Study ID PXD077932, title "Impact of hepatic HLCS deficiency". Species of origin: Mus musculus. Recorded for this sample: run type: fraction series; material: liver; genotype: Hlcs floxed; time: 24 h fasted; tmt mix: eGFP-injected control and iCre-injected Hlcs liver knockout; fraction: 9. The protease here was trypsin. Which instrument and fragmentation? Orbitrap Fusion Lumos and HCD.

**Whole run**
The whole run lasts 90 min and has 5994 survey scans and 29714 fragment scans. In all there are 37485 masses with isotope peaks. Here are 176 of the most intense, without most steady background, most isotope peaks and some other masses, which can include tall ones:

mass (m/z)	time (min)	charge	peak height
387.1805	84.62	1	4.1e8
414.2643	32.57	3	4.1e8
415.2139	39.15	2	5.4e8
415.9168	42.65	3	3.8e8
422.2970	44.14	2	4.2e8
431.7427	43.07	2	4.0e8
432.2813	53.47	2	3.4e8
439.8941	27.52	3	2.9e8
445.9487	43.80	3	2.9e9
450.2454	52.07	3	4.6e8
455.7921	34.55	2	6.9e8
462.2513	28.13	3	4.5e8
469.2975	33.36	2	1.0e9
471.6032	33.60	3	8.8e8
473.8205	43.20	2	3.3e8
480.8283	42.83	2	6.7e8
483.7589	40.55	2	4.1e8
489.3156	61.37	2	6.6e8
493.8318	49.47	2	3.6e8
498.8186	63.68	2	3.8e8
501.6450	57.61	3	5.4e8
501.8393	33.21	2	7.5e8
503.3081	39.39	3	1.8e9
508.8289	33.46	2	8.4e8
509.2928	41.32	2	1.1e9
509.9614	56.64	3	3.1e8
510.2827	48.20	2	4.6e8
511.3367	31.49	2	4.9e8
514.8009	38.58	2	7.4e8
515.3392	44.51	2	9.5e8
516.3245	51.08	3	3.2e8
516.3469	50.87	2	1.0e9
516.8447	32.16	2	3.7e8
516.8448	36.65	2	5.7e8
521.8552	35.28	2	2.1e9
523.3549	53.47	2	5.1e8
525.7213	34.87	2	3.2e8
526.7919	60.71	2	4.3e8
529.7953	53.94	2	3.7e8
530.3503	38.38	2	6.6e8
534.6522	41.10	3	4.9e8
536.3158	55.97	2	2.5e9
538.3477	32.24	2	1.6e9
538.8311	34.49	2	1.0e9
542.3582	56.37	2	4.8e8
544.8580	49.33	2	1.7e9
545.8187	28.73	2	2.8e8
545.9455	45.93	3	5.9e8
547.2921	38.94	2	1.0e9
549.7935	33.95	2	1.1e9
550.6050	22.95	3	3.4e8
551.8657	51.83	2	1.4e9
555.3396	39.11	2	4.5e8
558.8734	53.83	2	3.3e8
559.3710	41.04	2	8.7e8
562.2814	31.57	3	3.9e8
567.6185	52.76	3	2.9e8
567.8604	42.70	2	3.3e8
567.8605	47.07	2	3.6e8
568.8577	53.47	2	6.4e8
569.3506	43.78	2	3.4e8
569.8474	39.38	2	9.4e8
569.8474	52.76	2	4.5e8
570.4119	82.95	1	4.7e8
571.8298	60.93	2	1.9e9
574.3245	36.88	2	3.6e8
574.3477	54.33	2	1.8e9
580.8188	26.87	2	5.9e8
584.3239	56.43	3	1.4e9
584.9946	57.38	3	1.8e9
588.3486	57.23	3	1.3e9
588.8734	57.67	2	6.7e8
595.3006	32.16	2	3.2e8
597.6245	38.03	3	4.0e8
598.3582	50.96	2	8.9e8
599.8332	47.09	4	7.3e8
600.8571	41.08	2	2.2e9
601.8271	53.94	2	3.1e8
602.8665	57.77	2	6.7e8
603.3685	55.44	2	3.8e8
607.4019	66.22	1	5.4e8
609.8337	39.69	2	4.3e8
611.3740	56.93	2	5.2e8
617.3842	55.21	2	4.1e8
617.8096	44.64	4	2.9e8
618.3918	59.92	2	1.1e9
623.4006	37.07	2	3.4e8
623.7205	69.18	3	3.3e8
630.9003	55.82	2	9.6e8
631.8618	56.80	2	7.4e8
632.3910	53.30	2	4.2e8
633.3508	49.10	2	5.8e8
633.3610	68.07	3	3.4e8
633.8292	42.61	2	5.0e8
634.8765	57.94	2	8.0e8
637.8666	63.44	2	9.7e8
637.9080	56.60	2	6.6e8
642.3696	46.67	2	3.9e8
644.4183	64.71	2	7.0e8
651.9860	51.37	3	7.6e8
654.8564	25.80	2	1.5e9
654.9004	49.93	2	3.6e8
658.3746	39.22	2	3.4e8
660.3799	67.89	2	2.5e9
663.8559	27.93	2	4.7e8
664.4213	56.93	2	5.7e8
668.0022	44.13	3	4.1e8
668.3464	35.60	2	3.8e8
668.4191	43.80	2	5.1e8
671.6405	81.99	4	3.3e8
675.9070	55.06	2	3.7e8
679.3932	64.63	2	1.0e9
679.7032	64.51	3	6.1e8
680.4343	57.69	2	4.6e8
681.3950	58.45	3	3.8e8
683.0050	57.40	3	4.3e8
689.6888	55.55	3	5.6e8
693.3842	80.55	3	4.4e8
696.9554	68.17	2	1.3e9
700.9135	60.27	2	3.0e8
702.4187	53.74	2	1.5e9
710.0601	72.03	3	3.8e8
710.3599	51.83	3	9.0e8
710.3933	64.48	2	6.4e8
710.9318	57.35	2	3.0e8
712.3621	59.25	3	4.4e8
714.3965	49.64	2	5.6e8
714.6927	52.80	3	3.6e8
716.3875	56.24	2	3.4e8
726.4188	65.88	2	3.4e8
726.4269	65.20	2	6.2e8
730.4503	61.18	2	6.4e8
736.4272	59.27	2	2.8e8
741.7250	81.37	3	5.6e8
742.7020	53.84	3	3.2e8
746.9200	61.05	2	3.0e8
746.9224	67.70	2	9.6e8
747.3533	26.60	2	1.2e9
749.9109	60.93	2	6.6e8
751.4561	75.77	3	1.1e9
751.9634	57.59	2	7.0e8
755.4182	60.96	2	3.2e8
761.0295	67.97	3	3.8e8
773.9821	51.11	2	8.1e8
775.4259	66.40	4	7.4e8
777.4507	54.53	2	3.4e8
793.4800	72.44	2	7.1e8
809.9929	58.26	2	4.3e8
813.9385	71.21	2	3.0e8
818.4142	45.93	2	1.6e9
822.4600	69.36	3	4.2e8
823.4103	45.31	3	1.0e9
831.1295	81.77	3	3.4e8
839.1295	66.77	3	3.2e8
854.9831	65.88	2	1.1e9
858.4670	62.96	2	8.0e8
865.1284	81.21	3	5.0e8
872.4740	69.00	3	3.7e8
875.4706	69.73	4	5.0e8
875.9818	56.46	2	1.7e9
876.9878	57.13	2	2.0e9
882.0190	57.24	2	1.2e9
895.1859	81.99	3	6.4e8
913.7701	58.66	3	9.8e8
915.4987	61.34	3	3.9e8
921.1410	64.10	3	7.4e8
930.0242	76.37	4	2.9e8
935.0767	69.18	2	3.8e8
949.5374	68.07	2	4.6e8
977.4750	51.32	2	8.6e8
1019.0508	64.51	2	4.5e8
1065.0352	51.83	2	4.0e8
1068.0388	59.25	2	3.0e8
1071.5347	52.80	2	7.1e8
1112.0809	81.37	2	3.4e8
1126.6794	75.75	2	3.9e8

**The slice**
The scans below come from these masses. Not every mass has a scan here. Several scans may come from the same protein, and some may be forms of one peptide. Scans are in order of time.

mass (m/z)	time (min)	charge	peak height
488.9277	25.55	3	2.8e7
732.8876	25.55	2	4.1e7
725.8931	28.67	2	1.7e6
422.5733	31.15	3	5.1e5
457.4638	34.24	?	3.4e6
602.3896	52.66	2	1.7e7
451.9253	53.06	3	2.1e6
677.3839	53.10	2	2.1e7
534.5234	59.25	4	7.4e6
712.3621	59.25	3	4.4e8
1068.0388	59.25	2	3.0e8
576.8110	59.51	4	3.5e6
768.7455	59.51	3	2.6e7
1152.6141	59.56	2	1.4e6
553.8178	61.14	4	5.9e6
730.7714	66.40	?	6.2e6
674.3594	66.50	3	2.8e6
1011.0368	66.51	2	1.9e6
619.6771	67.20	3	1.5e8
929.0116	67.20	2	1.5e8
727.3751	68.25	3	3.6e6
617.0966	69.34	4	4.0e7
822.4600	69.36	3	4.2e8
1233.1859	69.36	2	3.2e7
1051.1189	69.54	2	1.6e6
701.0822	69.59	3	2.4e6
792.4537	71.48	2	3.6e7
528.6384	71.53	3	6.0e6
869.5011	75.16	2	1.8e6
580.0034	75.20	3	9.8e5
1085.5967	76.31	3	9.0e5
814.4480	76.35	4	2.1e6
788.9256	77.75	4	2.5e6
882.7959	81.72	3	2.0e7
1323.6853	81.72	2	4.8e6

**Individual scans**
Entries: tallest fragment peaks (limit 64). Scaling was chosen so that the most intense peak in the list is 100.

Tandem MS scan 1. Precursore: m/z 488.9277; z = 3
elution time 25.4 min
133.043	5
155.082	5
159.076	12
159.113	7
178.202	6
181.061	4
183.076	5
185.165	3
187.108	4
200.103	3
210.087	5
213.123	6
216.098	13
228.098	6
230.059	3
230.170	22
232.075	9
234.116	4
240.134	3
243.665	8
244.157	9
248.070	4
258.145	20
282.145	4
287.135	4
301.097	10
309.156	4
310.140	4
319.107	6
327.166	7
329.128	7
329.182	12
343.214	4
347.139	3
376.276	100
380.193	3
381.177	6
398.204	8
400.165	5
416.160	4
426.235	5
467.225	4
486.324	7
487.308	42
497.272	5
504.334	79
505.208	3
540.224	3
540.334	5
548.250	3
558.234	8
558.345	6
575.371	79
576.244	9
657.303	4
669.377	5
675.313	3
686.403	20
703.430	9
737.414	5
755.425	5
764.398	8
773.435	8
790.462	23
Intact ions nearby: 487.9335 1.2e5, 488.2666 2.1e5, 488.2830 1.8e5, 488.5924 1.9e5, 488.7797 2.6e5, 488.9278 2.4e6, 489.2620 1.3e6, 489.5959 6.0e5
Labelled peaks: {"376.276": "y_1 +K[TMT6plex]", "504.334": "y_2 +Q", "575.371": "y_3 +A", "703.430": "y_4 +Q", "790.462": "y_5 +S", "159.076": "b_2 +TG", "258.145": "b_3 +V", "329.182": "b_4 +A", "576.244": "b_6 +C[Carbamidomethyl]S", "675.313": "b_7 +V", "486.324": "y_2-H2O", "487.308": "y_2-NH3", "244.157": "y_2-NH3++", "558.345": "y_3-NH3", "686.403": "y_4-NH3", "773.435": "y_5-NH3", "240.134": "b_3-H2O", "558.234": "b_6-H2O", "657.303": "b_7-H2O", "548.250": "a_6", "159.113": "internal SV-CO", "187.108": "internal SV", "200.103": "internal QA", "216.098": "internal SQ", "230.059": "internal C[Carbamidomethyl]S-H2O", "232.075": "internal AC[Carbamidomethyl]", "248.070": "internal C[Carbamidomethyl]S", "287.135": "internal SQA", "301.097": "internal AC[Carbamidomethyl]S-H2O", "319.107": "internal AC[Carbamidomethyl]S", "329.128": "internal C[Carbamidomethyl]SV-H2O", "347.139": "internal C[Carbamidomethyl]SV", "133.043": "immonium C(cam)", "230.170": "intact tag"}
What it could be:
* TGVAC[Carbamidomethyl]SVSQAQK[TMT6plex] | 0.99
From: Large ribosomal subunit protein uL6 (Rpl9, P51410)

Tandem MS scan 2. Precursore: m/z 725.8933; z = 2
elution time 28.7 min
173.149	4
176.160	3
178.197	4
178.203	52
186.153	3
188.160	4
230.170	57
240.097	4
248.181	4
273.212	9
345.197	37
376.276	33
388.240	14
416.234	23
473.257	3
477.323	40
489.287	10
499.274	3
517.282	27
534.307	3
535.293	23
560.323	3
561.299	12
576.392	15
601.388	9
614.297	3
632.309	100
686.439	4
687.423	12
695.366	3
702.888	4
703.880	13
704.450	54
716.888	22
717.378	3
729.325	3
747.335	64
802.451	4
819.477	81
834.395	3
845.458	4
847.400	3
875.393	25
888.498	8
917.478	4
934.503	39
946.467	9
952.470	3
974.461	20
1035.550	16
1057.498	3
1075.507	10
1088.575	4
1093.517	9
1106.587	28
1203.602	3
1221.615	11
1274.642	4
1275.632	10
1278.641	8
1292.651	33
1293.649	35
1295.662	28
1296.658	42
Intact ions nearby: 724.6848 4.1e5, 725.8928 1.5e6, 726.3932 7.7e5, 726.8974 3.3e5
Labelled peaks: {"376.276": "y_1 +K[TMT6plex]", "477.323": "y_2 +T", "576.392": "y_3 +V", "704.450": "y_4 +Q", "819.477": "y_5 +D", "934.503": "y_6 +N[Deamidated]", "1035.550": "y_7 +T", "1106.587": "y_8 +A", "345.197": "b_1 +[TMT6plex]-D", "416.234": "b_2 +A", "517.282": "b_3 +T", "632.309": "b_4 +N[Deamidated]", "747.335": "b_5 +D", "875.393": "b_6 +Q", "974.461": "b_7 +V", "1075.507": "b_8 +T", "686.439": "y_4-H2O", "687.423": "y_4-NH3", "802.451": "y_5-NH3", "917.478": "y_6-NH3", "1088.575": "y_8-H2O", "499.274": "b_3-H2O", "614.297": "b_4-H2O", "729.325": "b_5-H2O", "1057.498": "b_8-H2O", "388.240": "a_2", "489.287": "a_3", "847.400": "a_6", "946.467": "a_7", "716.888": "precursor-H2O++", "717.378": "precursor-NH3++", "230.170": "intact tag"}
What it could be:
* [TMT6plex]-DATN[Deamidated]DQVTK[TMT6plex] | 0.99
From: Isocitrate dehydrogenase [NADP] cytoplasmic (Idh1, O88844)

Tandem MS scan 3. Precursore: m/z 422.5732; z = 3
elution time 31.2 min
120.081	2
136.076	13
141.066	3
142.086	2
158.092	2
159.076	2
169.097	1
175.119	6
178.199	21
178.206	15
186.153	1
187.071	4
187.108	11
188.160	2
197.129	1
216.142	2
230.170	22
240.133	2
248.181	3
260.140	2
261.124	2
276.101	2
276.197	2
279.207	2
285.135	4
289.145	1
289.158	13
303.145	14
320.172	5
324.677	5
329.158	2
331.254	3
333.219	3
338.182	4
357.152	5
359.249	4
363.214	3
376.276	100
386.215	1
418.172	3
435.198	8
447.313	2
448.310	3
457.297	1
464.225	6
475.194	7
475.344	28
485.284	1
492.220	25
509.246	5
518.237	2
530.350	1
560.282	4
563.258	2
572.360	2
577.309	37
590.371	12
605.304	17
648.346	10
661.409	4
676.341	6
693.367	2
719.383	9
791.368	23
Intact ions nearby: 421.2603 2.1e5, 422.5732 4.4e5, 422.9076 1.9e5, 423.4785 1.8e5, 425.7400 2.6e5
Labelled peaks: {"376.276": "y_1 +K[TMT6plex]", "475.344": "y_2 +V", "590.371": "y_3 +D", "661.409": "y_4 +A", "320.172": "b_2 +YR", "435.198": "b_3 +D", "492.220": "b_4 +G", "605.304": "b_5 +I", "676.341": "b_6 +A", "791.368": "b_7 +D", "359.249": "y_1-NH3", "572.360": "y_3-H2O", "303.145": "b_2-NH3", "418.172": "b_3-NH3", "475.194": "b_4-NH3", "464.225": "a_4", "577.309": "a_5", "648.346": "a_6", "159.076": "internal AD-CO", "187.071": "internal AD", "329.158": "internal RDG", "136.076": "immonium Y", "230.170": "intact tag"}
What it could be:
* YRDGIADVK[TMT6plex] | 0.99
From: Protein SGT1 homolog (Sugt1, Q9CX34)

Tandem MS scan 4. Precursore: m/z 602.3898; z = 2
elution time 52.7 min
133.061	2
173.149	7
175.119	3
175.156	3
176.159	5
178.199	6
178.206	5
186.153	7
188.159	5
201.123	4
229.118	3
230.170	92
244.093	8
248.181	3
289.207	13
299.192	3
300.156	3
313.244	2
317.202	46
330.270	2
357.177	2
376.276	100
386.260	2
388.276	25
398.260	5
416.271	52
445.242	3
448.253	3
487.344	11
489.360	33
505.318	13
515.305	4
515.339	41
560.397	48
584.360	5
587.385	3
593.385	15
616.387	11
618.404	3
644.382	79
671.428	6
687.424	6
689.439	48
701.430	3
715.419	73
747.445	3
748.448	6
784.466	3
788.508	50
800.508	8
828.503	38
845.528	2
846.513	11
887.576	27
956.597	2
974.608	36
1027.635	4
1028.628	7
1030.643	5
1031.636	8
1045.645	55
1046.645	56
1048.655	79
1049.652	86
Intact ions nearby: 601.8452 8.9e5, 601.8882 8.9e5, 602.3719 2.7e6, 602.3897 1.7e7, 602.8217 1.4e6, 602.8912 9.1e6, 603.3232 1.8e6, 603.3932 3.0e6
Labelled peaks: {"376.276": "y_1 +K[TMT6plex]", "489.360": "y_2 +L", "560.397": "y_3 +A", "689.439": "y_4 +E", "788.508": "y_5 +V", "887.576": "y_6 +V", "317.202": "b_1 +[TMT6plex]-S", "416.271": "b_2 +V", "515.339": "b_3 +V", "644.382": "b_4 +E", "715.419": "b_5 +A", "828.503": "b_6 +L", "671.428": "y_4-H2O", "398.260": "b_2-H2O", "289.207": "a_1", "388.276": "a_2", "487.344": "a_3", "616.387": "a_4", "687.424": "a_5", "800.508": "a_6", "593.385": "precursor-H2O++", "201.123": "internal VE-CO", "229.118": "internal VE", "300.156": "internal VEA", "230.170": "intact tag"}
What it could be:
* [TMT6plex]-SVVEALK[TMT6plex] | 0.99
From: Ribosome-recycling factor, mitochondrial (Mrrf, Q9D6S7)

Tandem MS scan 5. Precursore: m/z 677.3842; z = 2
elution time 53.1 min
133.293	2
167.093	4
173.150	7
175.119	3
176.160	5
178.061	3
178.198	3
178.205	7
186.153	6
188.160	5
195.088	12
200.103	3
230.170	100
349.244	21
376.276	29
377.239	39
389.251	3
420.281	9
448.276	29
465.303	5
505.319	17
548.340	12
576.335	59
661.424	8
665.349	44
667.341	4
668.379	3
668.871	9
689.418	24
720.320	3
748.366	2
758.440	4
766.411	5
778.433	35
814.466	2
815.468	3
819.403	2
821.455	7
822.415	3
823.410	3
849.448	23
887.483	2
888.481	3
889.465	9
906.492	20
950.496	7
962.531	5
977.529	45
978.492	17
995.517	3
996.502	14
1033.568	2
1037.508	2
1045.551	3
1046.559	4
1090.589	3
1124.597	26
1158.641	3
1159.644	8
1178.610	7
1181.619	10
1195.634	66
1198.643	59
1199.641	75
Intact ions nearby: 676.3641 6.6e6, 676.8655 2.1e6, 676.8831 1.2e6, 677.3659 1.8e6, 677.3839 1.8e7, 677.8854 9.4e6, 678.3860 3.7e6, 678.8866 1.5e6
Labelled peaks: {"376.276": "y_1 +K[TMT6plex]", "505.319": "y_2 +E", "665.349": "y_3 +C[Carbamidomethyl]", "778.433": "y_4 +L", "906.492": "y_5 +Q", "977.529": "y_6 +A", "377.239": "b_1 +[TMT6plex]-F", "448.276": "b_2 +A", "576.335": "b_3 +Q", "689.418": "b_4 +L", "849.448": "b_5 +C[Carbamidomethyl]", "978.492": "b_6 +E", "888.481": "y_5-H2O", "889.465": "y_5-NH3", "349.244": "a_1", "420.281": "a_2", "548.340": "a_3", "661.424": "a_4", "821.455": "a_5", "950.496": "a_6", "668.379": "precursor-H2O++", "668.871": "precursor-NH3++", "200.103": "internal AQ", "230.170": "intact tag"}
What it could be:
* [TMT6plex]-FAQLC[Carbamidomethyl]EK[TMT6plex] | 0.99
From: Major urinary protein 1 (Mup1, P11588)

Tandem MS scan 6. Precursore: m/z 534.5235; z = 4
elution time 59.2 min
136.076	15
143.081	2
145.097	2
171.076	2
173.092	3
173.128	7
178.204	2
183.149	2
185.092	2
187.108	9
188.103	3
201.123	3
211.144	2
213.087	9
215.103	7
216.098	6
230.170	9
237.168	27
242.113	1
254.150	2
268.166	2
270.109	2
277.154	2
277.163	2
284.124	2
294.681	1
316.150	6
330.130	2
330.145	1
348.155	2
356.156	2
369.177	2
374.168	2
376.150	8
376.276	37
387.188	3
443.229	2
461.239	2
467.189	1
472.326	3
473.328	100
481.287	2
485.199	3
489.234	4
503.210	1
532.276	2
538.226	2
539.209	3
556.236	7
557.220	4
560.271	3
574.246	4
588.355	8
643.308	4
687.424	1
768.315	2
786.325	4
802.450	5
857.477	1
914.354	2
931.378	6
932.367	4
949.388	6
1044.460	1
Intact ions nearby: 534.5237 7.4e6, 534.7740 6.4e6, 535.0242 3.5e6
Labelled peaks: {"376.276": "y_1 +K[TMT6plex]", "473.328": "y_2 +P", "237.168": "y_2++", "588.355": "y_3 +D", "294.681": "y_3++", "687.424": "y_4 +V", "802.450": "y_5 +D", "216.098": "b_2 +NT", "374.168": "b_4 +GT", "503.210": "b_5 +E", "574.246": "b_6 +A", "786.325": "b_8 +PD", "949.388": "b_9 +Y", "356.156": "b_4-H2O", "485.199": "b_5-H2O", "556.236": "b_6-H2O", "557.220": "b_6-NH3", "768.315": "b_8-H2O", "931.378": "b_9-H2O", "932.367": "b_9-NH3", "1044.460": "b_10-H2O", "188.103": "a_2", "145.097": "internal AT-CO", "173.092": "internal AT", "173.128": "internal TV-CO", "185.092": "internal PD-CO", "187.108": "internal VD-CO", "201.123": "internal TV", "213.087": "internal PD", "215.103": "internal VD", "277.154": "internal YL", "284.124": "internal APD", "316.150": "internal TVD", "330.130": "internal DVD", "376.150": "internal PDY", "387.188": "internal ATVD", "489.234": "internal PDYL", "560.271": "internal PDYLA", "136.076": "immonium Y", "230.170": "intact tag"}
What it could be:
* NTGTEAPDYLATVDVDPK[TMT6plex] | 0.99
From: Selenium-binding protein 2 (Selenbp2, Q63836) (or a close relative)

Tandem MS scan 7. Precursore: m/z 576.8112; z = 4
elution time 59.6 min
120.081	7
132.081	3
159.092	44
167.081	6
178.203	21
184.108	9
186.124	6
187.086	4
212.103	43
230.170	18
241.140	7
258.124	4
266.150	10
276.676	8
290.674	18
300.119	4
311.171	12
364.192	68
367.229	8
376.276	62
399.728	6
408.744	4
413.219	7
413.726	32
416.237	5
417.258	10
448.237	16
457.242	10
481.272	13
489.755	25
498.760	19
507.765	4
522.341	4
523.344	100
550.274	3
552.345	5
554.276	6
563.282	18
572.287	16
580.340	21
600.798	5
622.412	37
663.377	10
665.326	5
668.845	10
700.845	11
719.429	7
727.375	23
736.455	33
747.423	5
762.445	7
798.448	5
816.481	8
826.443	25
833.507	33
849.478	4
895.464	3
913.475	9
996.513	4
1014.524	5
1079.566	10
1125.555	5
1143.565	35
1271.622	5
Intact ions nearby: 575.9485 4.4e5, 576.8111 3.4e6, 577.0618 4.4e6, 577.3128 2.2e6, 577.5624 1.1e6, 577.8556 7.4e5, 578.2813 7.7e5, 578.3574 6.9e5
Labelled peaks: {"376.276": "y_1 +K[TMT6plex]", "523.344": "y_2 +F", "622.412": "y_3 +V", "736.455": "y_4 +N", "833.507": "y_5 +P", "417.258": "y_5++", "367.229": "b_1 +[TMT6plex]-H", "481.272": "b_2 +N", "241.140": "b_2++", "580.340": "b_3 +V", "290.674": "b_3++", "727.375": "b_4 +M[Oxidation]", "364.192": "b_4++", "826.443": "b_5 +V", "413.726": "b_5++", "913.475": "b_6 +S", "457.242": "b_6++", "1014.524": "b_7 +T", "507.765": "b_7++", "1143.565": "b_8 +E", "572.287": "b_8++", "665.326": "b_9++ +W", "700.845": "b_10++ +A", "719.429": "y_4-NH3", "816.481": "y_5-NH3", "408.744": "y_5-NH3++", "663.377": "b_4-CH4SO", "762.445": "b_5-CH4SO", "849.478": "b_6-CH4SO", "895.464": "b_6-H2O", "448.237": "b_6-H2O++", "996.513": "b_7-H2O", "498.760": "b_7-H2O++", "1079.566": "b_8-CH4SO", "1125.555": "b_8-H2O", "563.282": "b_8-H2O++", "552.345": "a_3", "798.448": "a_5", "184.108": "internal PN-CO", "212.103": "internal PN", "258.124": "internal WA", "311.171": "internal PNV", "120.081": "immonium F", "159.092": "immonium W", "230.170": "intact tag"}
What it could be:
* [TMT6plex]-HNVM[Oxidation]VSTEWAAPNVFK[TMT6plex] | 0.99
From: Selenium-binding protein 2 (Selenbp2, Q63836) (or a close relative)

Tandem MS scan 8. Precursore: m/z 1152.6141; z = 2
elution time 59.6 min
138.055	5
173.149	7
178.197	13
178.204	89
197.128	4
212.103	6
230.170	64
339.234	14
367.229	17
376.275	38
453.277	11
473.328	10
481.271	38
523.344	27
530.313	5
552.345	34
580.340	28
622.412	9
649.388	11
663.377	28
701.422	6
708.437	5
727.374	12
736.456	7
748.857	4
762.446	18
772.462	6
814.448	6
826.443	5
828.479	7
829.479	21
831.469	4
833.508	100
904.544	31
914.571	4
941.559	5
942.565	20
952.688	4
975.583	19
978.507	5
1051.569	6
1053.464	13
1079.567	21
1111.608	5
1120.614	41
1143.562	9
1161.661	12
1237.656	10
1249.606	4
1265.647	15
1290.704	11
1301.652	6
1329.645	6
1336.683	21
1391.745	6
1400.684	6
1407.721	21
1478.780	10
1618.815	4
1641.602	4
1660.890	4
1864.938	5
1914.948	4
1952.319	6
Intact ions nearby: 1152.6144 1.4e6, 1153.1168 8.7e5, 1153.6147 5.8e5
Same neutral mass as scan 7, in a different charge state and at about the same time. Recurring here: that scan's b_4, b_5, b_8, y_1, y_2, y_3, y_4 and y_5.
Labelled peaks: {"376.275": "y_1 +K[TMT6plex]", "523.344": "y_2 +F", "622.412": "y_3 +V", "736.456": "y_4 +N", "833.508": "y_5 +P", "904.544": "y_6 +A", "975.583": "y_7 +A", "1161.661": "y_8 +W", "1290.704": "y_9 +E", "1391.745": "y_10 +T", "1478.780": "y_11 +S", "367.229": "b_1 +[TMT6plex]-H", "481.271": "b_2 +N", "580.340": "b_3 +V", "727.374": "b_4 +M[Oxidation]", "826.443": "b_5 +V", "1143.562": "b_8 +STE", "1329.645": "b_9 +W", "1400.684": "b_10 +A", "1660.890": "y_13-CH4SO", "663.377": "b_4-CH4SO", "762.446": "b_5-CH4SO", "1079.567": "b_8-CH4SO", "1265.647": "b_9-CH4SO", "1336.683": "b_10-CH4SO", "1407.721": "b_11-CH4SO", "1618.815": "b_13-CH4SO", "339.234": "a_1", "453.277": "a_2", "552.345": "a_3", "1301.652": "a_9", "1120.614": "precursor-CH4SO++", "212.103": "internal PN", "230.170": "intact tag"}
What it could be:
* [TMT6plex]-HNVM[Oxidation]VSTEWAAPNVFK[TMT6plex] | 0.99
From: Selenium-binding protein 2 (Selenbp2, Q63836) (or a close relative)

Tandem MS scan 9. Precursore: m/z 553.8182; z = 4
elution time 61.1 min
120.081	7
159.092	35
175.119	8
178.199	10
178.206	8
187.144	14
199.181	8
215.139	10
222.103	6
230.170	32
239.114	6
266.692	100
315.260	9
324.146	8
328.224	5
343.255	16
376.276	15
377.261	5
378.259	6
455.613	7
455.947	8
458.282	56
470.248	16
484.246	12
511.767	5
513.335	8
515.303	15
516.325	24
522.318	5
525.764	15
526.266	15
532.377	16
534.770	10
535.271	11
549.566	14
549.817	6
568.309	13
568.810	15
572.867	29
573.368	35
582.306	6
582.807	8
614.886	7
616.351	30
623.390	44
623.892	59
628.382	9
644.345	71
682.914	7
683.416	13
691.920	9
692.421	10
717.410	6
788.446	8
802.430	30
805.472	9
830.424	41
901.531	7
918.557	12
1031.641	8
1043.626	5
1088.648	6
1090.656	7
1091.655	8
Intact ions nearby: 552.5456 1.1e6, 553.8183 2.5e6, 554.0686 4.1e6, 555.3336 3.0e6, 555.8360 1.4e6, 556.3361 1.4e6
Labelled peaks: {"175.119": "y_1 +R", "532.377": "y_2 +K[TMT6plex]", "266.692": "y_2++", "805.472": "y_5 +ASD", "918.557": "y_6 +L", "1031.641": "y_7 +I", "516.325": "y_7++", "572.867": "y_8++ +I", "623.390": "y_9++ +T", "691.920": "y_10++ +H", "343.255": "b_1 +[TMT6plex]-I", "458.282": "b_2 +N[Deamidated]", "515.303": "b_3 +G", "644.345": "b_4 +E", "830.424": "b_5 +W", "484.246": "b_6++ +H", "534.770": "b_7++ +T", "717.410": "y_4-NH3", "788.446": "y_5-NH3", "901.531": "y_6-NH3", "682.914": "y_10-H2O++", "525.764": "b_7-H2O++", "582.306": "b_8-H2O++", "315.260": "a_1", "616.351": "a_4", "802.430": "a_5", "549.566": "precursor-NH3++++", "187.144": "internal TI-CO", "215.139": "internal TI", "239.114": "internal HT", "324.146": "internal WH", "328.224": "internal TII", "159.092": "immonium W", "230.170": "intact tag", "526.266": "b_7-H2O++ 13C", "535.271": "b_7++ 13C", "549.817": "precursor-NH3++++ 13C", "573.368": "y_8++ 13C", "582.807": "b_8-H2O++ 13C", "623.892": "y_9++ 13C", "692.421": "y_10++ 13C"}
What it could be:
* [TMT6plex]-IN[Deamidated]GEWHTIILASDK[TMT6plex]R | 0.99
From: Major urinary protein 1 (Mup1, P11588) (or a close relative)

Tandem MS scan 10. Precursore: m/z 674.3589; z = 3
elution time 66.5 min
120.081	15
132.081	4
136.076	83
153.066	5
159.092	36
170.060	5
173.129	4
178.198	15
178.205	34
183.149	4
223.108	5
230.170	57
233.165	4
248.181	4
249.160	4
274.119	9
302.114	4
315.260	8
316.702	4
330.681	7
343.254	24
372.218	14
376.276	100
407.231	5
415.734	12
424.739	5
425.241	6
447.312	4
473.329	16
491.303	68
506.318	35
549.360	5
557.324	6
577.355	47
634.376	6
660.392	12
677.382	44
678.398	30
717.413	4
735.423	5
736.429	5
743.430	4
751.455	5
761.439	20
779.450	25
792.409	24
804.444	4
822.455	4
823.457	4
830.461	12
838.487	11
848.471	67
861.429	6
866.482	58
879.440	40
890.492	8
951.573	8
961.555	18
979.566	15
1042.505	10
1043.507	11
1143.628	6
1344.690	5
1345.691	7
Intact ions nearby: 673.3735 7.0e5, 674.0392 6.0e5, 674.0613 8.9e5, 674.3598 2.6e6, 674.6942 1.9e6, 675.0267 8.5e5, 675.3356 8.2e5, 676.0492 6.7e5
Labelled peaks: {"376.276": "y_1 +K[TMT6plex]", "491.303": "y_2 +D", "677.382": "y_3 +W", "792.409": "y_4 +D", "879.440": "y_5 +S", "1042.505": "y_6 +Y", "343.254": "b_1 +[TMT6plex]-L", "506.318": "b_2 +Y", "577.355": "b_3 +A", "678.398": "b_4 +T", "779.450": "b_5 +T", "866.482": "b_6 +S", "979.566": "b_7 +L", "1344.690": "b_10 +YSD", "330.681": "y_3-NH3++", "861.429": "y_5-H2O", "660.392": "b_4-H2O", "761.439": "b_5-H2O", "848.471": "b_6-H2O", "961.555": "b_7-H2O", "315.260": "a_1", "549.360": "a_3", "751.455": "a_5", "838.487": "a_6", "951.573": "a_7", "274.119": "internal DW-CO", "302.114": "internal DW", "136.076": "immonium Y", "159.092": "immonium W", "230.170": "intact tag", "1043.507": "y_6 13C", "1345.691": "b_10 13C"}
What it could be:
* [TMT6plex]-LYATTSLYSDWDK[TMT6plex] | 0.99
From: Selenium-binding protein 2 (Selenbp2, Q63836)

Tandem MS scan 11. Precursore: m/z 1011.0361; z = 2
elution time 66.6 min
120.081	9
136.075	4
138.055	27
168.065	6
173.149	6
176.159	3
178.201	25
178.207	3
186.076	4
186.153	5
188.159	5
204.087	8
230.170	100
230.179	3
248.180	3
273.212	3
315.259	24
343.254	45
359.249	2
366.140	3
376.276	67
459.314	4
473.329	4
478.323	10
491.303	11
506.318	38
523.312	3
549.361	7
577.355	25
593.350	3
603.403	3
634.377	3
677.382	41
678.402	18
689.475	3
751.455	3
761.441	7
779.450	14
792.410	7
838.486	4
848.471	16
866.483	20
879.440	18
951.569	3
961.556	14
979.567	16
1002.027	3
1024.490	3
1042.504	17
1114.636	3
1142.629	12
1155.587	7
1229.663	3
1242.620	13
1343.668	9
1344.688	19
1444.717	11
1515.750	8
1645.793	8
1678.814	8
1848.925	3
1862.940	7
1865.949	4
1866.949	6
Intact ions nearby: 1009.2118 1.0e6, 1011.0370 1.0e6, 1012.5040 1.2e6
The same neutral mass as scan 10, in a different charge state and at about the same time. Recurring here: scan 10's b_7, b_10, y_1, y_2, y_3, y_4, y_5 and y_6.
Labelled peaks: {"376.276": "y_1 +K[TMT6plex]", "491.303": "y_2 +D", "677.382": "y_3 +W", "792.410": "y_4 +D", "879.440": "y_5 +S", "1042.504": "y_6 +Y", "1155.587": "y_7 +L", "1242.620": "y_8 +S", "1343.668": "y_9 +T", "1444.717": "y_10 +T", "1515.750": "y_11 +A", "1678.814": "y_12 +Y", "343.254": "b_1 +[TMT6plex]-L", "506.318": "b_2 +Y", "577.355": "b_3 +A", "678.402": "b_4 +T", "779.450": "b_5 +T", "866.483": "b_6 +S", "979.567": "b_7 +L", "1142.629": "b_8 +Y", "1229.663": "b_9 +S", "1344.688": "b_10 +D", "1645.793": "b_12 +WD", "359.249": "y_1-NH3", "1024.490": "y_6-H2O", "761.441": "b_5-H2O", "848.471": "b_6-H2O", "961.556": "b_7-H2O", "315.259": "a_1", "478.323": "a_2", "549.361": "a_3", "751.455": "a_5", "838.486": "a_6", "951.569": "a_7", "1114.636": "a_8", "1002.027": "precursor-H2O++", "136.075": "immonium Y", "230.170": "intact tag"}
What it could be:
* [TMT6plex]-LYATTSLYSDWDK[TMT6plex] | 0.99
From: Selenium-binding protein 2 (Selenbp2, Q63836)

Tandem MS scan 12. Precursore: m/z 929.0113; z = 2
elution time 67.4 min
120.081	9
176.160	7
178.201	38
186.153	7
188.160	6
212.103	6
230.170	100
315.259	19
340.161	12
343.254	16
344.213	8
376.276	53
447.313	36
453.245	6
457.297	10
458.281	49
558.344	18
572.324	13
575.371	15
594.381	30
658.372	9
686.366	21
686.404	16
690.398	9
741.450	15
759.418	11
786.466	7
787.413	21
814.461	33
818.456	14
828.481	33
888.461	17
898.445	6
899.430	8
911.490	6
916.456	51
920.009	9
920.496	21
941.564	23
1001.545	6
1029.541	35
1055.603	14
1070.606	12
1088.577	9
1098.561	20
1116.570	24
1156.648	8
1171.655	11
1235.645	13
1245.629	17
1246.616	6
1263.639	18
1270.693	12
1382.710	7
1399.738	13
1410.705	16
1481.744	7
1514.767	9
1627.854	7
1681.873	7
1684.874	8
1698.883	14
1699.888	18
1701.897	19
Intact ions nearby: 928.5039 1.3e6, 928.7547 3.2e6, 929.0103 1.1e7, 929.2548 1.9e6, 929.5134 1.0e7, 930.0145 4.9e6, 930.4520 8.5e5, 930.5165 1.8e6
Labelled peaks: {"376.276": "y_1 +K[TMT6plex]", "447.313": "y_2 +A", "594.381": "y_3 +F", "741.450": "y_4 +F", "828.481": "y_5 +S", "941.564": "y_6 +L", "1070.606": "y_7 +E", "1171.655": "y_8 +T", "1399.738": "y_10 +NN", "1514.767": "y_11 +D", "343.254": "b_1 +[TMT6plex]-L", "458.281": "b_2 +D", "572.324": "b_3 +N", "686.366": "b_4 +N", "787.413": "b_5 +T", "916.456": "b_6 +E", "1029.541": "b_7 +L", "1116.570": "b_8 +S", "1263.639": "b_9 +F", "1410.705": "b_10 +F", "1481.744": "b_11 +A", "1382.710": "y_10-NH3", "898.445": "b_6-H2O", "899.430": "b_6-NH3", "1098.561": "b_8-H2O", "1245.629": "b_9-H2O", "1246.616": "b_9-NH3", "315.259": "a_1", "658.372": "a_4", "759.418": "a_5", "888.461": "a_6", "1001.545": "a_7", "1088.577": "a_8", "1235.645": "a_9", "920.009": "precursor-H2O++", "920.496": "precursor-NH3++", "120.081": "immonium F", "230.170": "intact tag"}
What it could be:
* [TMT6plex]-LDNNTELSFFAK[TMT6plex] | 0.99
From: Isocitrate dehydrogenase [NADP] cytoplasmic (Idh1, O88844)

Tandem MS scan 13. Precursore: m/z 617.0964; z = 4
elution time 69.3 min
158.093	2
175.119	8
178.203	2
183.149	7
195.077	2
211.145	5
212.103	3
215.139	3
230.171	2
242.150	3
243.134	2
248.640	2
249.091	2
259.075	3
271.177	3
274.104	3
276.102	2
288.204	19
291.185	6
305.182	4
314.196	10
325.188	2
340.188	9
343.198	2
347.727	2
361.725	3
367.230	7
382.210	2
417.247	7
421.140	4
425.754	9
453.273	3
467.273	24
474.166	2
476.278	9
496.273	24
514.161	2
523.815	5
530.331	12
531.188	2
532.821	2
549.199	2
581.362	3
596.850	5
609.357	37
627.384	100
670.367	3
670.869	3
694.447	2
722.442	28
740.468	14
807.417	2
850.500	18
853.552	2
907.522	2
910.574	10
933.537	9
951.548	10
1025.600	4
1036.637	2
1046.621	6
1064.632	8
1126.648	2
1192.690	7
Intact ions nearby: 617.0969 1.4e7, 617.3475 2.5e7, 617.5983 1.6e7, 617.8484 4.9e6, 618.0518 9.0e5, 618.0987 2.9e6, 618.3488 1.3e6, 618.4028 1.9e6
Labelled peaks: {"175.119": "y_1 +R", "288.204": "y_2 +I", "417.247": "y_3 +E", "530.331": "y_4 +L", "627.384": "y_5 +P", "314.196": "y_5++", "740.468": "y_6 +I", "853.552": "y_7 +L", "910.574": "y_8 +G", "1025.600": "y_9 +D", "1126.648": "y_10 +T", "367.230": "b_1 +[TMT6plex]-H", "496.273": "b_2 +E", "248.640": "b_2++", "609.357": "b_3 +I", "305.182": "b_3++", "722.442": "b_4 +I", "361.725": "b_4++", "850.500": "b_5 +Q", "425.754": "b_5++", "951.548": "b_6 +T", "476.278": "b_6++", "1064.632": "b_7 +L", "532.821": "b_7++", "1192.690": "b_8 +Q", "596.850": "b_8++", "670.367": "b_9++ +M[Oxidation]", "158.093": "y_1-NH3", "271.177": "y_2-NH3", "933.537": "b_6-H2O", "467.273": "b_6-H2O++", "1046.621": "b_7-H2O", "523.815": "b_7-H2O++", "581.362": "a_3", "694.447": "a_4", "1036.637": "a_7", "183.149": "internal IP-CO", "211.145": "internal IP", "215.139": "internal TL", "242.150": "internal IQ", "243.134": "internal EI", "249.091": "internal M[Oxidation]T", "274.104": "internal TDG", "276.102": "internal QM[Oxidation]", "325.188": "internal IQT-H2O", "340.188": "internal PLE", "343.198": "internal IQT", "421.140": "internal M[Oxidation]TDG", "453.273": "internal IPLE", "230.171": "intact tag", "670.869": "b_9++ 13C"}
What it could be:
* [TMT6plex]-HEIIQTLQM[Oxidation]TDGLIPLEIR | 0.99
From: Selenium-binding protein 2 (Selenbp2, Q63836) (or a close relative)

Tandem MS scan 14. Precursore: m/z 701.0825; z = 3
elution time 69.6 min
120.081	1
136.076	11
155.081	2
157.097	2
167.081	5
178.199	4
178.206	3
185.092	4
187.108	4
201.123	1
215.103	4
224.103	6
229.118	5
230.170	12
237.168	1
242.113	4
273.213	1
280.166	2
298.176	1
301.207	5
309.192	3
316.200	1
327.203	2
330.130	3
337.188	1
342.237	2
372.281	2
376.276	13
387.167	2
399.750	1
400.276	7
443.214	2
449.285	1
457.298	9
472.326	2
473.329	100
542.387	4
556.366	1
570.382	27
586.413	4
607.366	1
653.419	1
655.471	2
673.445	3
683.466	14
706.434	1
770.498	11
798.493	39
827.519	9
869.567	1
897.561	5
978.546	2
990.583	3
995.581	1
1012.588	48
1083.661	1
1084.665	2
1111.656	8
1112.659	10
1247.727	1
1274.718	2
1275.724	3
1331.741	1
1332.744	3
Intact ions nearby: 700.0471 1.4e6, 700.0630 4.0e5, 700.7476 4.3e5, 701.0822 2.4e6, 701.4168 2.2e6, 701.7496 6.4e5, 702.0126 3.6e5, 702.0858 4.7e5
Labelled peaks: {"376.276": "y_1 +K[TMT6plex]", "473.329": "y_2 +P", "237.168": "y_2++", "586.413": "y_3 +I", "673.445": "y_4 +S", "770.498": "y_5 +P", "827.519": "y_6 +G", "990.583": "y_7 +Y", "301.207": "b_1 +[TMT6plex]-A", "400.276": "b_2 +V", "457.298": "b_3 +G", "570.382": "b_4 +L", "683.466": "b_5 +L", "798.493": "b_6 +D", "897.561": "b_7 +V", "1012.588": "b_8 +D", "1111.656": "b_9 +V", "1274.718": "b_10 +Y", "1331.741": "b_11 +G", "273.213": "a_1", "372.281": "a_2", "542.387": "a_4", "655.471": "a_5", "869.567": "a_7", "1083.661": "a_9", "155.081": "internal GP", "157.097": "internal VG", "167.081": "internal PS-H2O", "185.092": "internal PS", "187.108": "internal DV-CO", "201.123": "internal SI", "215.103": "internal DV", "224.103": "internal GPS-H2O", "229.118": "internal LD", "242.113": "internal GPS", "280.166": "internal PSI-H2O", "298.176": "internal PSI", "330.130": "internal DVD", "443.214": "internal LDVD", "136.076": "immonium Y", "230.170": "intact tag", "1084.665": "a_9 13C", "1112.659": "b_9 13C"}
What it could be:
* [TMT6plex]-AVGLLDVDVYGPSIPK[TMT6plex] | 0.99
From: Iron-sulfur cluster transfer protein NUBPL (Nubpl, Q9CWD8)

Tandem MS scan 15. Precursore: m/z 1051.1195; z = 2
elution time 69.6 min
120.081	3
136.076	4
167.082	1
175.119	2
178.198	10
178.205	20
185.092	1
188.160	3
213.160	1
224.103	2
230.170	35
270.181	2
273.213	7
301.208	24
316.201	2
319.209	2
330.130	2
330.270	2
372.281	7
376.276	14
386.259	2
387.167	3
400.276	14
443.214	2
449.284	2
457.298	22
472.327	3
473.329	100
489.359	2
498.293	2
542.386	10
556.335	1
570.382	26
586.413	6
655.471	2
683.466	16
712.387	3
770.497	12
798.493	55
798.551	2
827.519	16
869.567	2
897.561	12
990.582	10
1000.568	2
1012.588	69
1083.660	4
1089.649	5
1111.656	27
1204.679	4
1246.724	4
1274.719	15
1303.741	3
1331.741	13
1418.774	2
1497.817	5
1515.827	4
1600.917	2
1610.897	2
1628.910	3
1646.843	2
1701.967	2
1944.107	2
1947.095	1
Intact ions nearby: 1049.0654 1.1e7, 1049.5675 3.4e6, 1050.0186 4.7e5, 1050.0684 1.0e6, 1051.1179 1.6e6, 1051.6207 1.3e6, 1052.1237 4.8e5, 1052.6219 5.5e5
Same neutral mass as scan 14, in a different charge state and at about the same time. Shared peaks include scan 14's b_10, b_11, y_1, y_2, y_3, y_5, y_6 and y_7.
Labelled peaks: {"376.276": "y_1 +K[TMT6plex]", "473.329": "y_2 +P", "586.413": "y_3 +I", "770.497": "y_5 +PS", "827.519": "y_6 +G", "990.582": "y_7 +Y", "1089.649": "y_8 +V", "1204.679": "y_9 +D", "1303.741": "y_10 +V", "1418.774": "y_11 +D", "1701.967": "y_14 +GLL", "301.208": "b_1 +[TMT6plex]-A", "400.276": "b_2 +V", "457.298": "b_3 +G", "570.382": "b_4 +L", "683.466": "b_5 +L", "798.493": "b_6 +D", "897.561": "b_7 +V", "1012.588": "b_8 +D", "1111.656": "b_9 +V", "1274.719": "b_10 +Y", "1331.741": "b_11 +G", "1515.827": "b_13 +PS", "1628.910": "b_14 +I", "1497.817": "b_13-H2O", "1610.897": "b_14-H2O", "273.213": "a_1", "372.281": "a_2", "542.386": "a_4", "655.471": "a_5", "869.567": "a_7", "1083.660": "a_9", "1246.724": "a_10", "1600.917": "a_14", "167.082": "internal PS-H2O", "185.092": "internal PS", "270.181": "internal VGL", "330.130": "internal DVD", "443.214": "internal LDVD", "136.076": "immonium Y", "230.170": "intact tag"}
What it could be:
* [TMT6plex]-AVGLLDVDVYGPSIPK[TMT6plex] | 0.99
From: Iron-sulfur cluster transfer protein NUBPL (Nubpl, Q9CWD8)

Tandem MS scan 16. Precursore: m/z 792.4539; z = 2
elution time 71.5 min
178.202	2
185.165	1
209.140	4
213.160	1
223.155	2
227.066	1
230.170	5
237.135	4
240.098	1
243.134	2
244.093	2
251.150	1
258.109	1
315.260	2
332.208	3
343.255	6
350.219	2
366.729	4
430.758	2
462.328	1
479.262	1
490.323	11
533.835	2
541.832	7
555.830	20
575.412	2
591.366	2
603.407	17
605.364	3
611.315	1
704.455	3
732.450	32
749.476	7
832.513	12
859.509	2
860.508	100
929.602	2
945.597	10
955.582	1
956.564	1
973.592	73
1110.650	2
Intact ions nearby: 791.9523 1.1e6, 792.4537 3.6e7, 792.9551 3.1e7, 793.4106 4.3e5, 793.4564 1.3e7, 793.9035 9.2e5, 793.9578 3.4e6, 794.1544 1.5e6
Labelled peaks: {"611.315": "y_5", "343.255": "b_1 +[TMT6plex]-L", "490.323": "b_2 +F", "603.407": "b_3 +L", "732.450": "b_4 +E", "860.508": "b_5 +Q", "973.592": "b_6 +I", "1110.650": "b_7 +H", "555.830": "b_7++", "605.364": "b_8++ +V", "244.093": "y_2-H2O", "955.582": "b_6-H2O", "956.564": "b_6-NH3", "315.260": "a_1", "462.328": "a_2", "575.412": "a_3", "704.455": "a_4", "832.513": "a_5", "945.597": "a_6", "185.165": "internal VL-CO", "209.140": "internal HV-CO", "213.160": "internal VL", "223.155": "internal IH-CO", "237.135": "internal HV", "240.098": "internal EQ-H2O", "243.134": "internal LE", "251.150": "internal IH", "258.109": "internal EQ", "350.219": "internal IHV", "479.262": "internal HVLE", "230.170": "intact tag"}
What it could be:
* [TMT6plex]-LFLEQIHVLEN | 0.99
From: Major urinary protein 1 (Mup1, P11588) (or a close relative)

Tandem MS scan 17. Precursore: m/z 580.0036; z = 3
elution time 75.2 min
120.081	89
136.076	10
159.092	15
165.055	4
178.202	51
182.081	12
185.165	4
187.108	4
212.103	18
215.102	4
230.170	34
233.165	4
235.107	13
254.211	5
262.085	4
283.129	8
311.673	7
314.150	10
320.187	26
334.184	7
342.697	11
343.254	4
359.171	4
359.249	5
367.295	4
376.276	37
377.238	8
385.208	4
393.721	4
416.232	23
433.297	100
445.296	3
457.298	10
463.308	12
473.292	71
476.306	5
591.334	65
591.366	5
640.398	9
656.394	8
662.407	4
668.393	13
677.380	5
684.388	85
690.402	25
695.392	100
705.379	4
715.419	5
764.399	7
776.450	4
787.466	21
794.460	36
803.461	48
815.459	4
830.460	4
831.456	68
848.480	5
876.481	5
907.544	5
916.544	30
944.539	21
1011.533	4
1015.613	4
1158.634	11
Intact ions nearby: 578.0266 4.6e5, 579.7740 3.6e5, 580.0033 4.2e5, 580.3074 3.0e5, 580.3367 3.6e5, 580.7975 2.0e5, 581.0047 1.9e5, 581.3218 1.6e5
Labelled peaks: {"376.276": "y_1 +K[TMT6plex]", "433.297": "y_2 +G", "695.392": "y_4 +DF", "794.460": "y_5 +V", "907.544": "y_6 +L", "343.254": "b_1 +[TMT6plex]-L", "457.298": "b_2 +N", "684.388": "b_4 +P[Oxidation]N", "831.456": "b_5 +F", "944.539": "b_6 +L", "1158.634": "b_8 +VD", "359.249": "y_1-NH3", "677.380": "y_4-H2O", "776.450": "y_5-H2O", "656.394": "a_4", "803.461": "a_5", "916.544": "a_6", "187.108": "internal VD-CO", "215.102": "internal VD", "120.081": "immonium F", "230.170": "intact tag"}
What it could be:
* [TMT6plex]-LNP[Oxidation]NFLVDFGK[TMT6plex] | 0.55
From: Selenium-binding protein 2 (Selenbp2, Q63836) (or a close relative), if the peptide is right

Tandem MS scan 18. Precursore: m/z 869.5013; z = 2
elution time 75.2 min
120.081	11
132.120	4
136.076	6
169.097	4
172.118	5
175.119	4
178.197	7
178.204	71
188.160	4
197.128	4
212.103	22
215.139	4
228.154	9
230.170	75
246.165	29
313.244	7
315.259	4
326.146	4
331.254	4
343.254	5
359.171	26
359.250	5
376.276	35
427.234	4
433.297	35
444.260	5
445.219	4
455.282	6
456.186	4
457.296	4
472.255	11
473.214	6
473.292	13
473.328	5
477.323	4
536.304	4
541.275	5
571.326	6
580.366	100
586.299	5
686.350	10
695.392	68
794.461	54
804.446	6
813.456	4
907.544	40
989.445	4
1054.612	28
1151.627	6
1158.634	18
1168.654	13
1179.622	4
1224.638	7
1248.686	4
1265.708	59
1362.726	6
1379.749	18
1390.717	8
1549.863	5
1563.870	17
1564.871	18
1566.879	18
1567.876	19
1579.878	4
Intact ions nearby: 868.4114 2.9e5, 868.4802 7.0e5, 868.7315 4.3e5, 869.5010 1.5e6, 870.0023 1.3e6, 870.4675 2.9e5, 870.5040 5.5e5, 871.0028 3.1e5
Labelled peaks: nothing assigned
What it could be: not identified

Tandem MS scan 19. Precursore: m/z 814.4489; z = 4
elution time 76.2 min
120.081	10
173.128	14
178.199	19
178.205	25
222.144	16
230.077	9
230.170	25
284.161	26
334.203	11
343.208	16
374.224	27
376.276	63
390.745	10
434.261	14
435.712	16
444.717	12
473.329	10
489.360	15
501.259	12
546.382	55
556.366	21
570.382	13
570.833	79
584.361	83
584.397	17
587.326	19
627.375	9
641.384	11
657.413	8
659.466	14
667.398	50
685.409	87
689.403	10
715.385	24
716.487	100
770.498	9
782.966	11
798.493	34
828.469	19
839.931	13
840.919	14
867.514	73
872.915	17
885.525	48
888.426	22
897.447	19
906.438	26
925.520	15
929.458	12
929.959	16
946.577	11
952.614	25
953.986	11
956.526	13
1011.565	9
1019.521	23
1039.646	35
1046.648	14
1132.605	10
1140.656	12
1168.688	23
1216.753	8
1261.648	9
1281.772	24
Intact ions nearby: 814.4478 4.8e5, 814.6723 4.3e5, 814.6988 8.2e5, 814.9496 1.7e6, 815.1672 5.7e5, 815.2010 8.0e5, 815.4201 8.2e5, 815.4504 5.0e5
Labelled peaks: {"376.276": "y_1 +K[TMT6plex]", "489.360": "y_2 +I", "546.382": "y_3 +G", "659.466": "y_4 +I", "716.487": "y_5 +G", "952.614": "y_7 +HV", "1039.646": "y_8 +S", "1168.688": "y_9 +E", "1281.772": "y_10 +L", "641.384": "y_10++", "374.224": "b_2 +[TMT6plex]-GS", "584.361": "b_4 +PI", "685.409": "b_5 +T", "798.493": "b_6 +L", "885.525": "b_7 +S", "667.398": "b_5-H2O", "867.514": "b_7-H2O", "1261.648": "b_23-NH3++", "556.366": "a_4", "657.413": "a_5", "770.498": "a_6", "230.077": "internal ND", "230.170": "intact tag"}
What it could be:
* [TMT6plex]-GSPITLSIGDGANDVSM[Oxidation]ILESHVGIGIK[TMT6plex] | 0.99
From: Phospholipid-transporting ATPase 11C (Atp11c, Q9QZW0)

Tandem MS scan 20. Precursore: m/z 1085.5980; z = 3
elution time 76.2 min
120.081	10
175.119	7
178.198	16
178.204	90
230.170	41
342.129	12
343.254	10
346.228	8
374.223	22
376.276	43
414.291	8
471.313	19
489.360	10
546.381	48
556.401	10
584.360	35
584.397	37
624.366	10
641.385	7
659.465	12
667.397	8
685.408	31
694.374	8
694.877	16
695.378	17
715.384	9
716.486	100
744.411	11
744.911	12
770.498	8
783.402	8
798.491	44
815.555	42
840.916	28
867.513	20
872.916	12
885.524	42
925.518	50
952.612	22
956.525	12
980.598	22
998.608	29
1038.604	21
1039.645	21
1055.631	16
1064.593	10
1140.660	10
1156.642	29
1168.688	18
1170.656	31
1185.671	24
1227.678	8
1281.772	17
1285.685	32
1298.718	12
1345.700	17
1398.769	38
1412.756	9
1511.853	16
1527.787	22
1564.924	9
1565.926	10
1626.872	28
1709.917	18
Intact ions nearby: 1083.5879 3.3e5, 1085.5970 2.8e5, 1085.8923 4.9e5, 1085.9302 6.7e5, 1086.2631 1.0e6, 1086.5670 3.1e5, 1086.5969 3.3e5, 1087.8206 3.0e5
Same neutral mass as scan 19, at another charge and at about the same time. Shared peaks include that scan's y_3, y_4, y_5, y_7, y_8, y_9, y_10 and y_10++.
Labelled peaks: {"376.276": "y_1 +K[TMT6plex]", "489.360": "y_2 +I", "546.381": "y_3 +G", "659.465": "y_4 +I", "716.486": "y_5 +G", "815.555": "y_6 +V", "952.612": "y_7 +H", "1039.645": "y_8 +S", "1168.688": "y_9 +E", "1281.772": "y_10 +L", "641.385": "y_10++", "1285.685": "y_23++", "374.223": "b_2 +[TMT6plex]-GS", "584.360": "b_4 +PI", "685.408": "b_5 +T", "798.491": "b_6 +L", "885.524": "b_7 +S", "998.608": "b_8 +I", "1055.631": "b_9 +G", "1170.656": "b_10 +D", "1227.678": "b_11 +G", "1298.718": "b_12 +A", "1412.756": "b_13 +N", "1527.787": "b_14 +D", "1564.924": "y_13-CH4SO", "667.397": "b_5-H2O", "867.513": "b_7-H2O", "980.598": "b_8-H2O", "346.228": "a_2", "770.498": "a_6", "230.170": "intact tag", "1565.926": "y_13-CH4SO 13C"}
What it could be:
* [TMT6plex]-GSPITLSIGDGANDVSM[Oxidation]ILESHVGIGIK[TMT6plex] | 0.99
From: Phospholipid-transporting ATPase 11C (Atp11c, Q9QZW0)

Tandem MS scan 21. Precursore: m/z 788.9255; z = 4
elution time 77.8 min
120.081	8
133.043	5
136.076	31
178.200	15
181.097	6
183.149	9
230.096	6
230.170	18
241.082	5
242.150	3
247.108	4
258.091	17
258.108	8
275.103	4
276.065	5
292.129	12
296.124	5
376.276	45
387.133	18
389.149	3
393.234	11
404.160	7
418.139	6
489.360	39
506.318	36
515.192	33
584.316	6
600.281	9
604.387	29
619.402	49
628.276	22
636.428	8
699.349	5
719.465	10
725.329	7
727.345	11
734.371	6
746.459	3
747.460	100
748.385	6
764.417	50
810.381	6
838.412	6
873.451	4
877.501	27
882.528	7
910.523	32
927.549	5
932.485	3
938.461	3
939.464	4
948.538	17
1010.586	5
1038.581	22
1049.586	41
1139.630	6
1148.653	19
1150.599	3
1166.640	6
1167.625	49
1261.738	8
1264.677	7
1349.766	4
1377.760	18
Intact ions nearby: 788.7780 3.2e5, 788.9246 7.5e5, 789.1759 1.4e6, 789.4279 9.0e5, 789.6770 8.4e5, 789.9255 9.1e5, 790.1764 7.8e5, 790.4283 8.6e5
Labelled peaks: {"376.276": "y_1 +K[TMT6plex]", "489.360": "y_2 +I", "604.387": "y_3 +D", "764.417": "y_4 +C[Carbamidomethyl]", "877.501": "y_5 +L", "948.538": "y_6 +A", "1049.586": "y_7 +T", "1148.653": "y_8 +V", "1261.738": "y_9 +L", "393.234": "b_1 +[TMT6plex]-Y", "506.318": "b_2 +L", "619.402": "b_3 +L", "747.460": "b_4 +Q", "910.523": "b_5 +Y", "1038.581": "b_6 +Q", "1167.625": "b_7 +E", "1264.677": "b_8 +P", "1377.760": "b_9 +I", "1150.599": "b_7-NH3", "719.465": "a_4", "882.528": "a_5", "1010.586": "a_6", "1139.630": "a_7", "1349.766": "a_9", "230.096": "internal PC[Carbamidomethyl]-CO", "242.150": "internal LQ", "258.091": "internal PC[Carbamidomethyl]", "258.108": "internal QE", "276.065": "internal C[Carbamidomethyl]D", "292.129": "internal QY", "387.133": "internal PC[Carbamidomethyl]E", "389.149": "internal LC[Carbamidomethyl]D", "418.139": "internal C[Carbamidomethyl]EQ", "515.192": "internal PC[Carbamidomethyl]EQ", "628.276": "internal PC[Carbamidomethyl]EQL", "725.329": "internal PIPC[Carbamidomethyl]EQ", "727.345": "internal PC[Carbamidomethyl]EQLV", "133.043": "immonium C(cam)", "136.076": "immonium Y", "230.170": "intact tag"}
What it could be:
* [TMT6plex]-YLLQYQEPIPC[Carbamidomethyl]EQLVTALC[Carbamidomethyl]DIK[TMT6plex] | 0.99
From: Proteasome subunit alpha type-4 (Psma4, Q9R1P0)

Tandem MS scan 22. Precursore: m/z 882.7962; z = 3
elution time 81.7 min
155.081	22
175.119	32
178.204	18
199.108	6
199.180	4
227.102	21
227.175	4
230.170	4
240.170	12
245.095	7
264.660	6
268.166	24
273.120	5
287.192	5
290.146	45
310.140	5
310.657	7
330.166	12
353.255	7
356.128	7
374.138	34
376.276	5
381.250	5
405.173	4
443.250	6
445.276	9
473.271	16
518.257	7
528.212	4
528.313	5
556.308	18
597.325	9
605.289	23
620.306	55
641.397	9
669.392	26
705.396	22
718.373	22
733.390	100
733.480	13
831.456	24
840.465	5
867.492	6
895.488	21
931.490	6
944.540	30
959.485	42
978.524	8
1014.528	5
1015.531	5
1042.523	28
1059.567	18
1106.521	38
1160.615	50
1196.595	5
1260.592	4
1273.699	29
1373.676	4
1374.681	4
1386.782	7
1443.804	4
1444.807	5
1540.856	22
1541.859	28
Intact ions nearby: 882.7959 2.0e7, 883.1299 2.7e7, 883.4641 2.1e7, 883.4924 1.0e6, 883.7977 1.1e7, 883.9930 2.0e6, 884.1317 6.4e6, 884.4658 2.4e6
Labelled peaks: {"175.119": "y_1 +R", "290.146": "y_2 +D", "405.173": "y_3 +D", "518.257": "y_4 +L", "605.289": "y_5 +S", "718.373": "y_6 +L", "831.456": "y_7 +L", "944.540": "y_8 +I", "1059.567": "y_9 +D", "1160.615": "y_10 +T", "1273.699": "y_11 +I", "1386.782": "y_12 +L", "1443.804": "y_13 +G", "1540.856": "y_14 +P", "287.192": "b_1 +[TMT6plex]-G", "473.271": "b_2 +W", "620.306": "b_3 +M[Oxidation]", "733.390": "b_4 +L", "959.485": "b_6 +PE", "1106.521": "b_7 +M[Oxidation]", "1260.592": "b_9 +PG", "1373.676": "b_10 +L", "273.120": "y_2-NH3", "556.308": "b_3-CH4SO", "669.392": "b_4-CH4SO", "895.488": "b_6-CH4SO", "1042.523": "b_7-CH4SO", "1196.595": "b_9-CH4SO", "445.276": "a_2", "705.396": "a_4", "931.490": "a_6", "155.081": "internal PG", "199.108": "internal PE-CO", "199.180": "internal LI-CO", "227.102": "internal PE", "227.175": "internal LI", "245.095": "internal M[Oxidation]P", "268.166": "internal PGL", "330.166": "internal ITD", "356.128": "internal PEM[Oxidation]-H2O", "374.138": "internal PEM[Oxidation]", "381.250": "internal PGLI", "443.250": "internal LITD", "528.212": "internal PEM[Oxidation]PG", "597.325": "internal PGLITD", "230.170": "intact tag", "1374.681": "b_10 13C", "1444.807": "y_13 13C", "1541.859": "y_14 13C"}
What it could be:
* [TMT6plex]-GWM[Oxidation]LPEM[Oxidation]PGLITDILLSLDDR | 0.99
From: Selenium-binding protein 2 (Selenbp2, Q63836) (or a close relative)

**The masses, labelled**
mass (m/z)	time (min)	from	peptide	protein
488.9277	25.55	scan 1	TGVAC[Carbamidomethyl]SVSQAQK[TMT6plex]	Rpl9
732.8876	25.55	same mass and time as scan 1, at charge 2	TGVAC[Carbamidomethyl]SVSQAQK[TMT6plex]	Rpl9
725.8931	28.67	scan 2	[TMT6plex]-DATN[Deamidated]DQVTK[TMT6plex]	Idh1
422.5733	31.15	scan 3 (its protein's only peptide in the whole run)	YRDGIADVK[TMT6plex]	Sugt1 (rests on one peptide)
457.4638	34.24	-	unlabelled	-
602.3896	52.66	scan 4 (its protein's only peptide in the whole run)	[TMT6plex]-SVVEALK[TMT6plex]	Mrrf (rests on one peptide)
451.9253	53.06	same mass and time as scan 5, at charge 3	[TMT6plex]-FAQLC[Carbamidomethyl]EK[TMT6plex]	Mup1
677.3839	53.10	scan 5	[TMT6plex]-FAQLC[Carbamidomethyl]EK[TMT6plex]	Mup1
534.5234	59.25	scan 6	NTGTEAPDYLATVDVDPK[TMT6plex]	Selenbp2 (or a close relative)
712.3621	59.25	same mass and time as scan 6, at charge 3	NTGTEAPDYLATVDVDPK[TMT6plex]	Selenbp2 (or a close relative)
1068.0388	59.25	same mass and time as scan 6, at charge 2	NTGTEAPDYLATVDVDPK[TMT6plex]	Selenbp2 (or a close relative)
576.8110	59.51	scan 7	[TMT6plex]-HNVM[Oxidation]VSTEWAAPNVFK[TMT6plex]	Selenbp2 (or a close relative)
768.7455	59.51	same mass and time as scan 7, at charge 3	[TMT6plex]-HNVM[Oxidation]VSTEWAAPNVFK[TMT6plex]	Selenbp2 (or a close relative)
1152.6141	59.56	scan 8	[TMT6plex]-HNVM[Oxidation]VSTEWAAPNVFK[TMT6plex]	Selenbp2 (or a close relative)
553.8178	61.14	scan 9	[TMT6plex]-IN[Deamidated]GEWHTIILASDK[TMT6plex]R	Mup1 (or a close relative)
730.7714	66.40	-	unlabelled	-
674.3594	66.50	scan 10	[TMT6plex]-LYATTSLYSDWDK[TMT6plex]	Selenbp2
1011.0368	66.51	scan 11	[TMT6plex]-LYATTSLYSDWDK[TMT6plex]	Selenbp2
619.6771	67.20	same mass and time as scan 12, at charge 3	[TMT6plex]-LDNNTELSFFAK[TMT6plex]	Idh1
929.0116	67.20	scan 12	[TMT6plex]-LDNNTELSFFAK[TMT6plex]	Idh1
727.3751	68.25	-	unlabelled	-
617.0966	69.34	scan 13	[TMT6plex]-HEIIQTLQM[Oxidation]TDGLIPLEIR	Selenbp2 (or a close relative)
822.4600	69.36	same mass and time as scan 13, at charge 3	[TMT6plex]-HEIIQTLQM[Oxidation]TDGLIPLEIR	Selenbp2 (or a close relative)
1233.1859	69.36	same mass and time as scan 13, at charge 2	[TMT6plex]-HEIIQTLQM[Oxidation]TDGLIPLEIR	Selenbp2 (or a close relative)
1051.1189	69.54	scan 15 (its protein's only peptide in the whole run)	[TMT6plex]-AVGLLDVDVYGPSIPK[TMT6plex]	Nubpl (rests on one peptide)
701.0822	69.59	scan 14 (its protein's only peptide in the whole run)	[TMT6plex]-AVGLLDVDVYGPSIPK[TMT6plex]	Nubpl (rests on one peptide)
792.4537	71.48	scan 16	[TMT6plex]-LFLEQIHVLEN	Mup1 (or a close relative)
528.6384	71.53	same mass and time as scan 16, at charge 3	[TMT6plex]-LFLEQIHVLEN	Mup1 (or a close relative)
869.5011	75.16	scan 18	unlabelled	-
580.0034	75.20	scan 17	[TMT6plex]-LNP[Oxidation]NFLVDFGK[TMT6plex] (uncertain)	Selenbp2 (or a close relative), if the peptide is right
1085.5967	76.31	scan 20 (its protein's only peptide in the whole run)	[TMT6plex]-GSPITLSIGDGANDVSM[Oxidation]ILESHVGIGIK[TMT6plex]	Atp11c (rests on one peptide)
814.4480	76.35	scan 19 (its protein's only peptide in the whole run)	[TMT6plex]-GSPITLSIGDGANDVSM[Oxidation]ILESHVGIGIK[TMT6plex]	Atp11c (rests on one peptide)
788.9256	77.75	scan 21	[TMT6plex]-YLLQYQEPIPC[Carbamidomethyl]EQLVTALC[Carbamidomethyl]DIK[TMT6plex]	Psma4
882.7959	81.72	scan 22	[TMT6plex]-GWM[Oxidation]LPEM[Oxidation]PGLITDILLSLDDR	Selenbp2 (or a close relative)
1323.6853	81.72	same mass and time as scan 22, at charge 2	[TMT6plex]-GWM[Oxidation]LPEM[Oxidation]PGLITDILLSLDDR	Selenbp2 (or a close relative)

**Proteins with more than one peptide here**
- Scans 2 and 12: 2 peptides of Isocitrate dehydrogenase [NADP] cytoplasmic (Idh1, O88844). These scans cover residues 50-58 and 346-357 of its 414 residues.
- Scans 5, 9 and 16: 3 peptides of Major urinary protein 1 (Mup1, P11588). These scans cover residues 33-47, 58-68 and 152-158 of its 180 residues. 2 of the peptides could also come from a close relative.
- Scans 6, 7, 8, 10, 11, 13 and 22: 5 peptides of Selenium-binding protein 2 (Selenbp2, Q63836). These scans cover residues 35-52, 196-211, 236-254, 300-320 and 399-411 of its 472 residues. 4 of the peptides could also come from a close relative. Scan 17 may belong here too.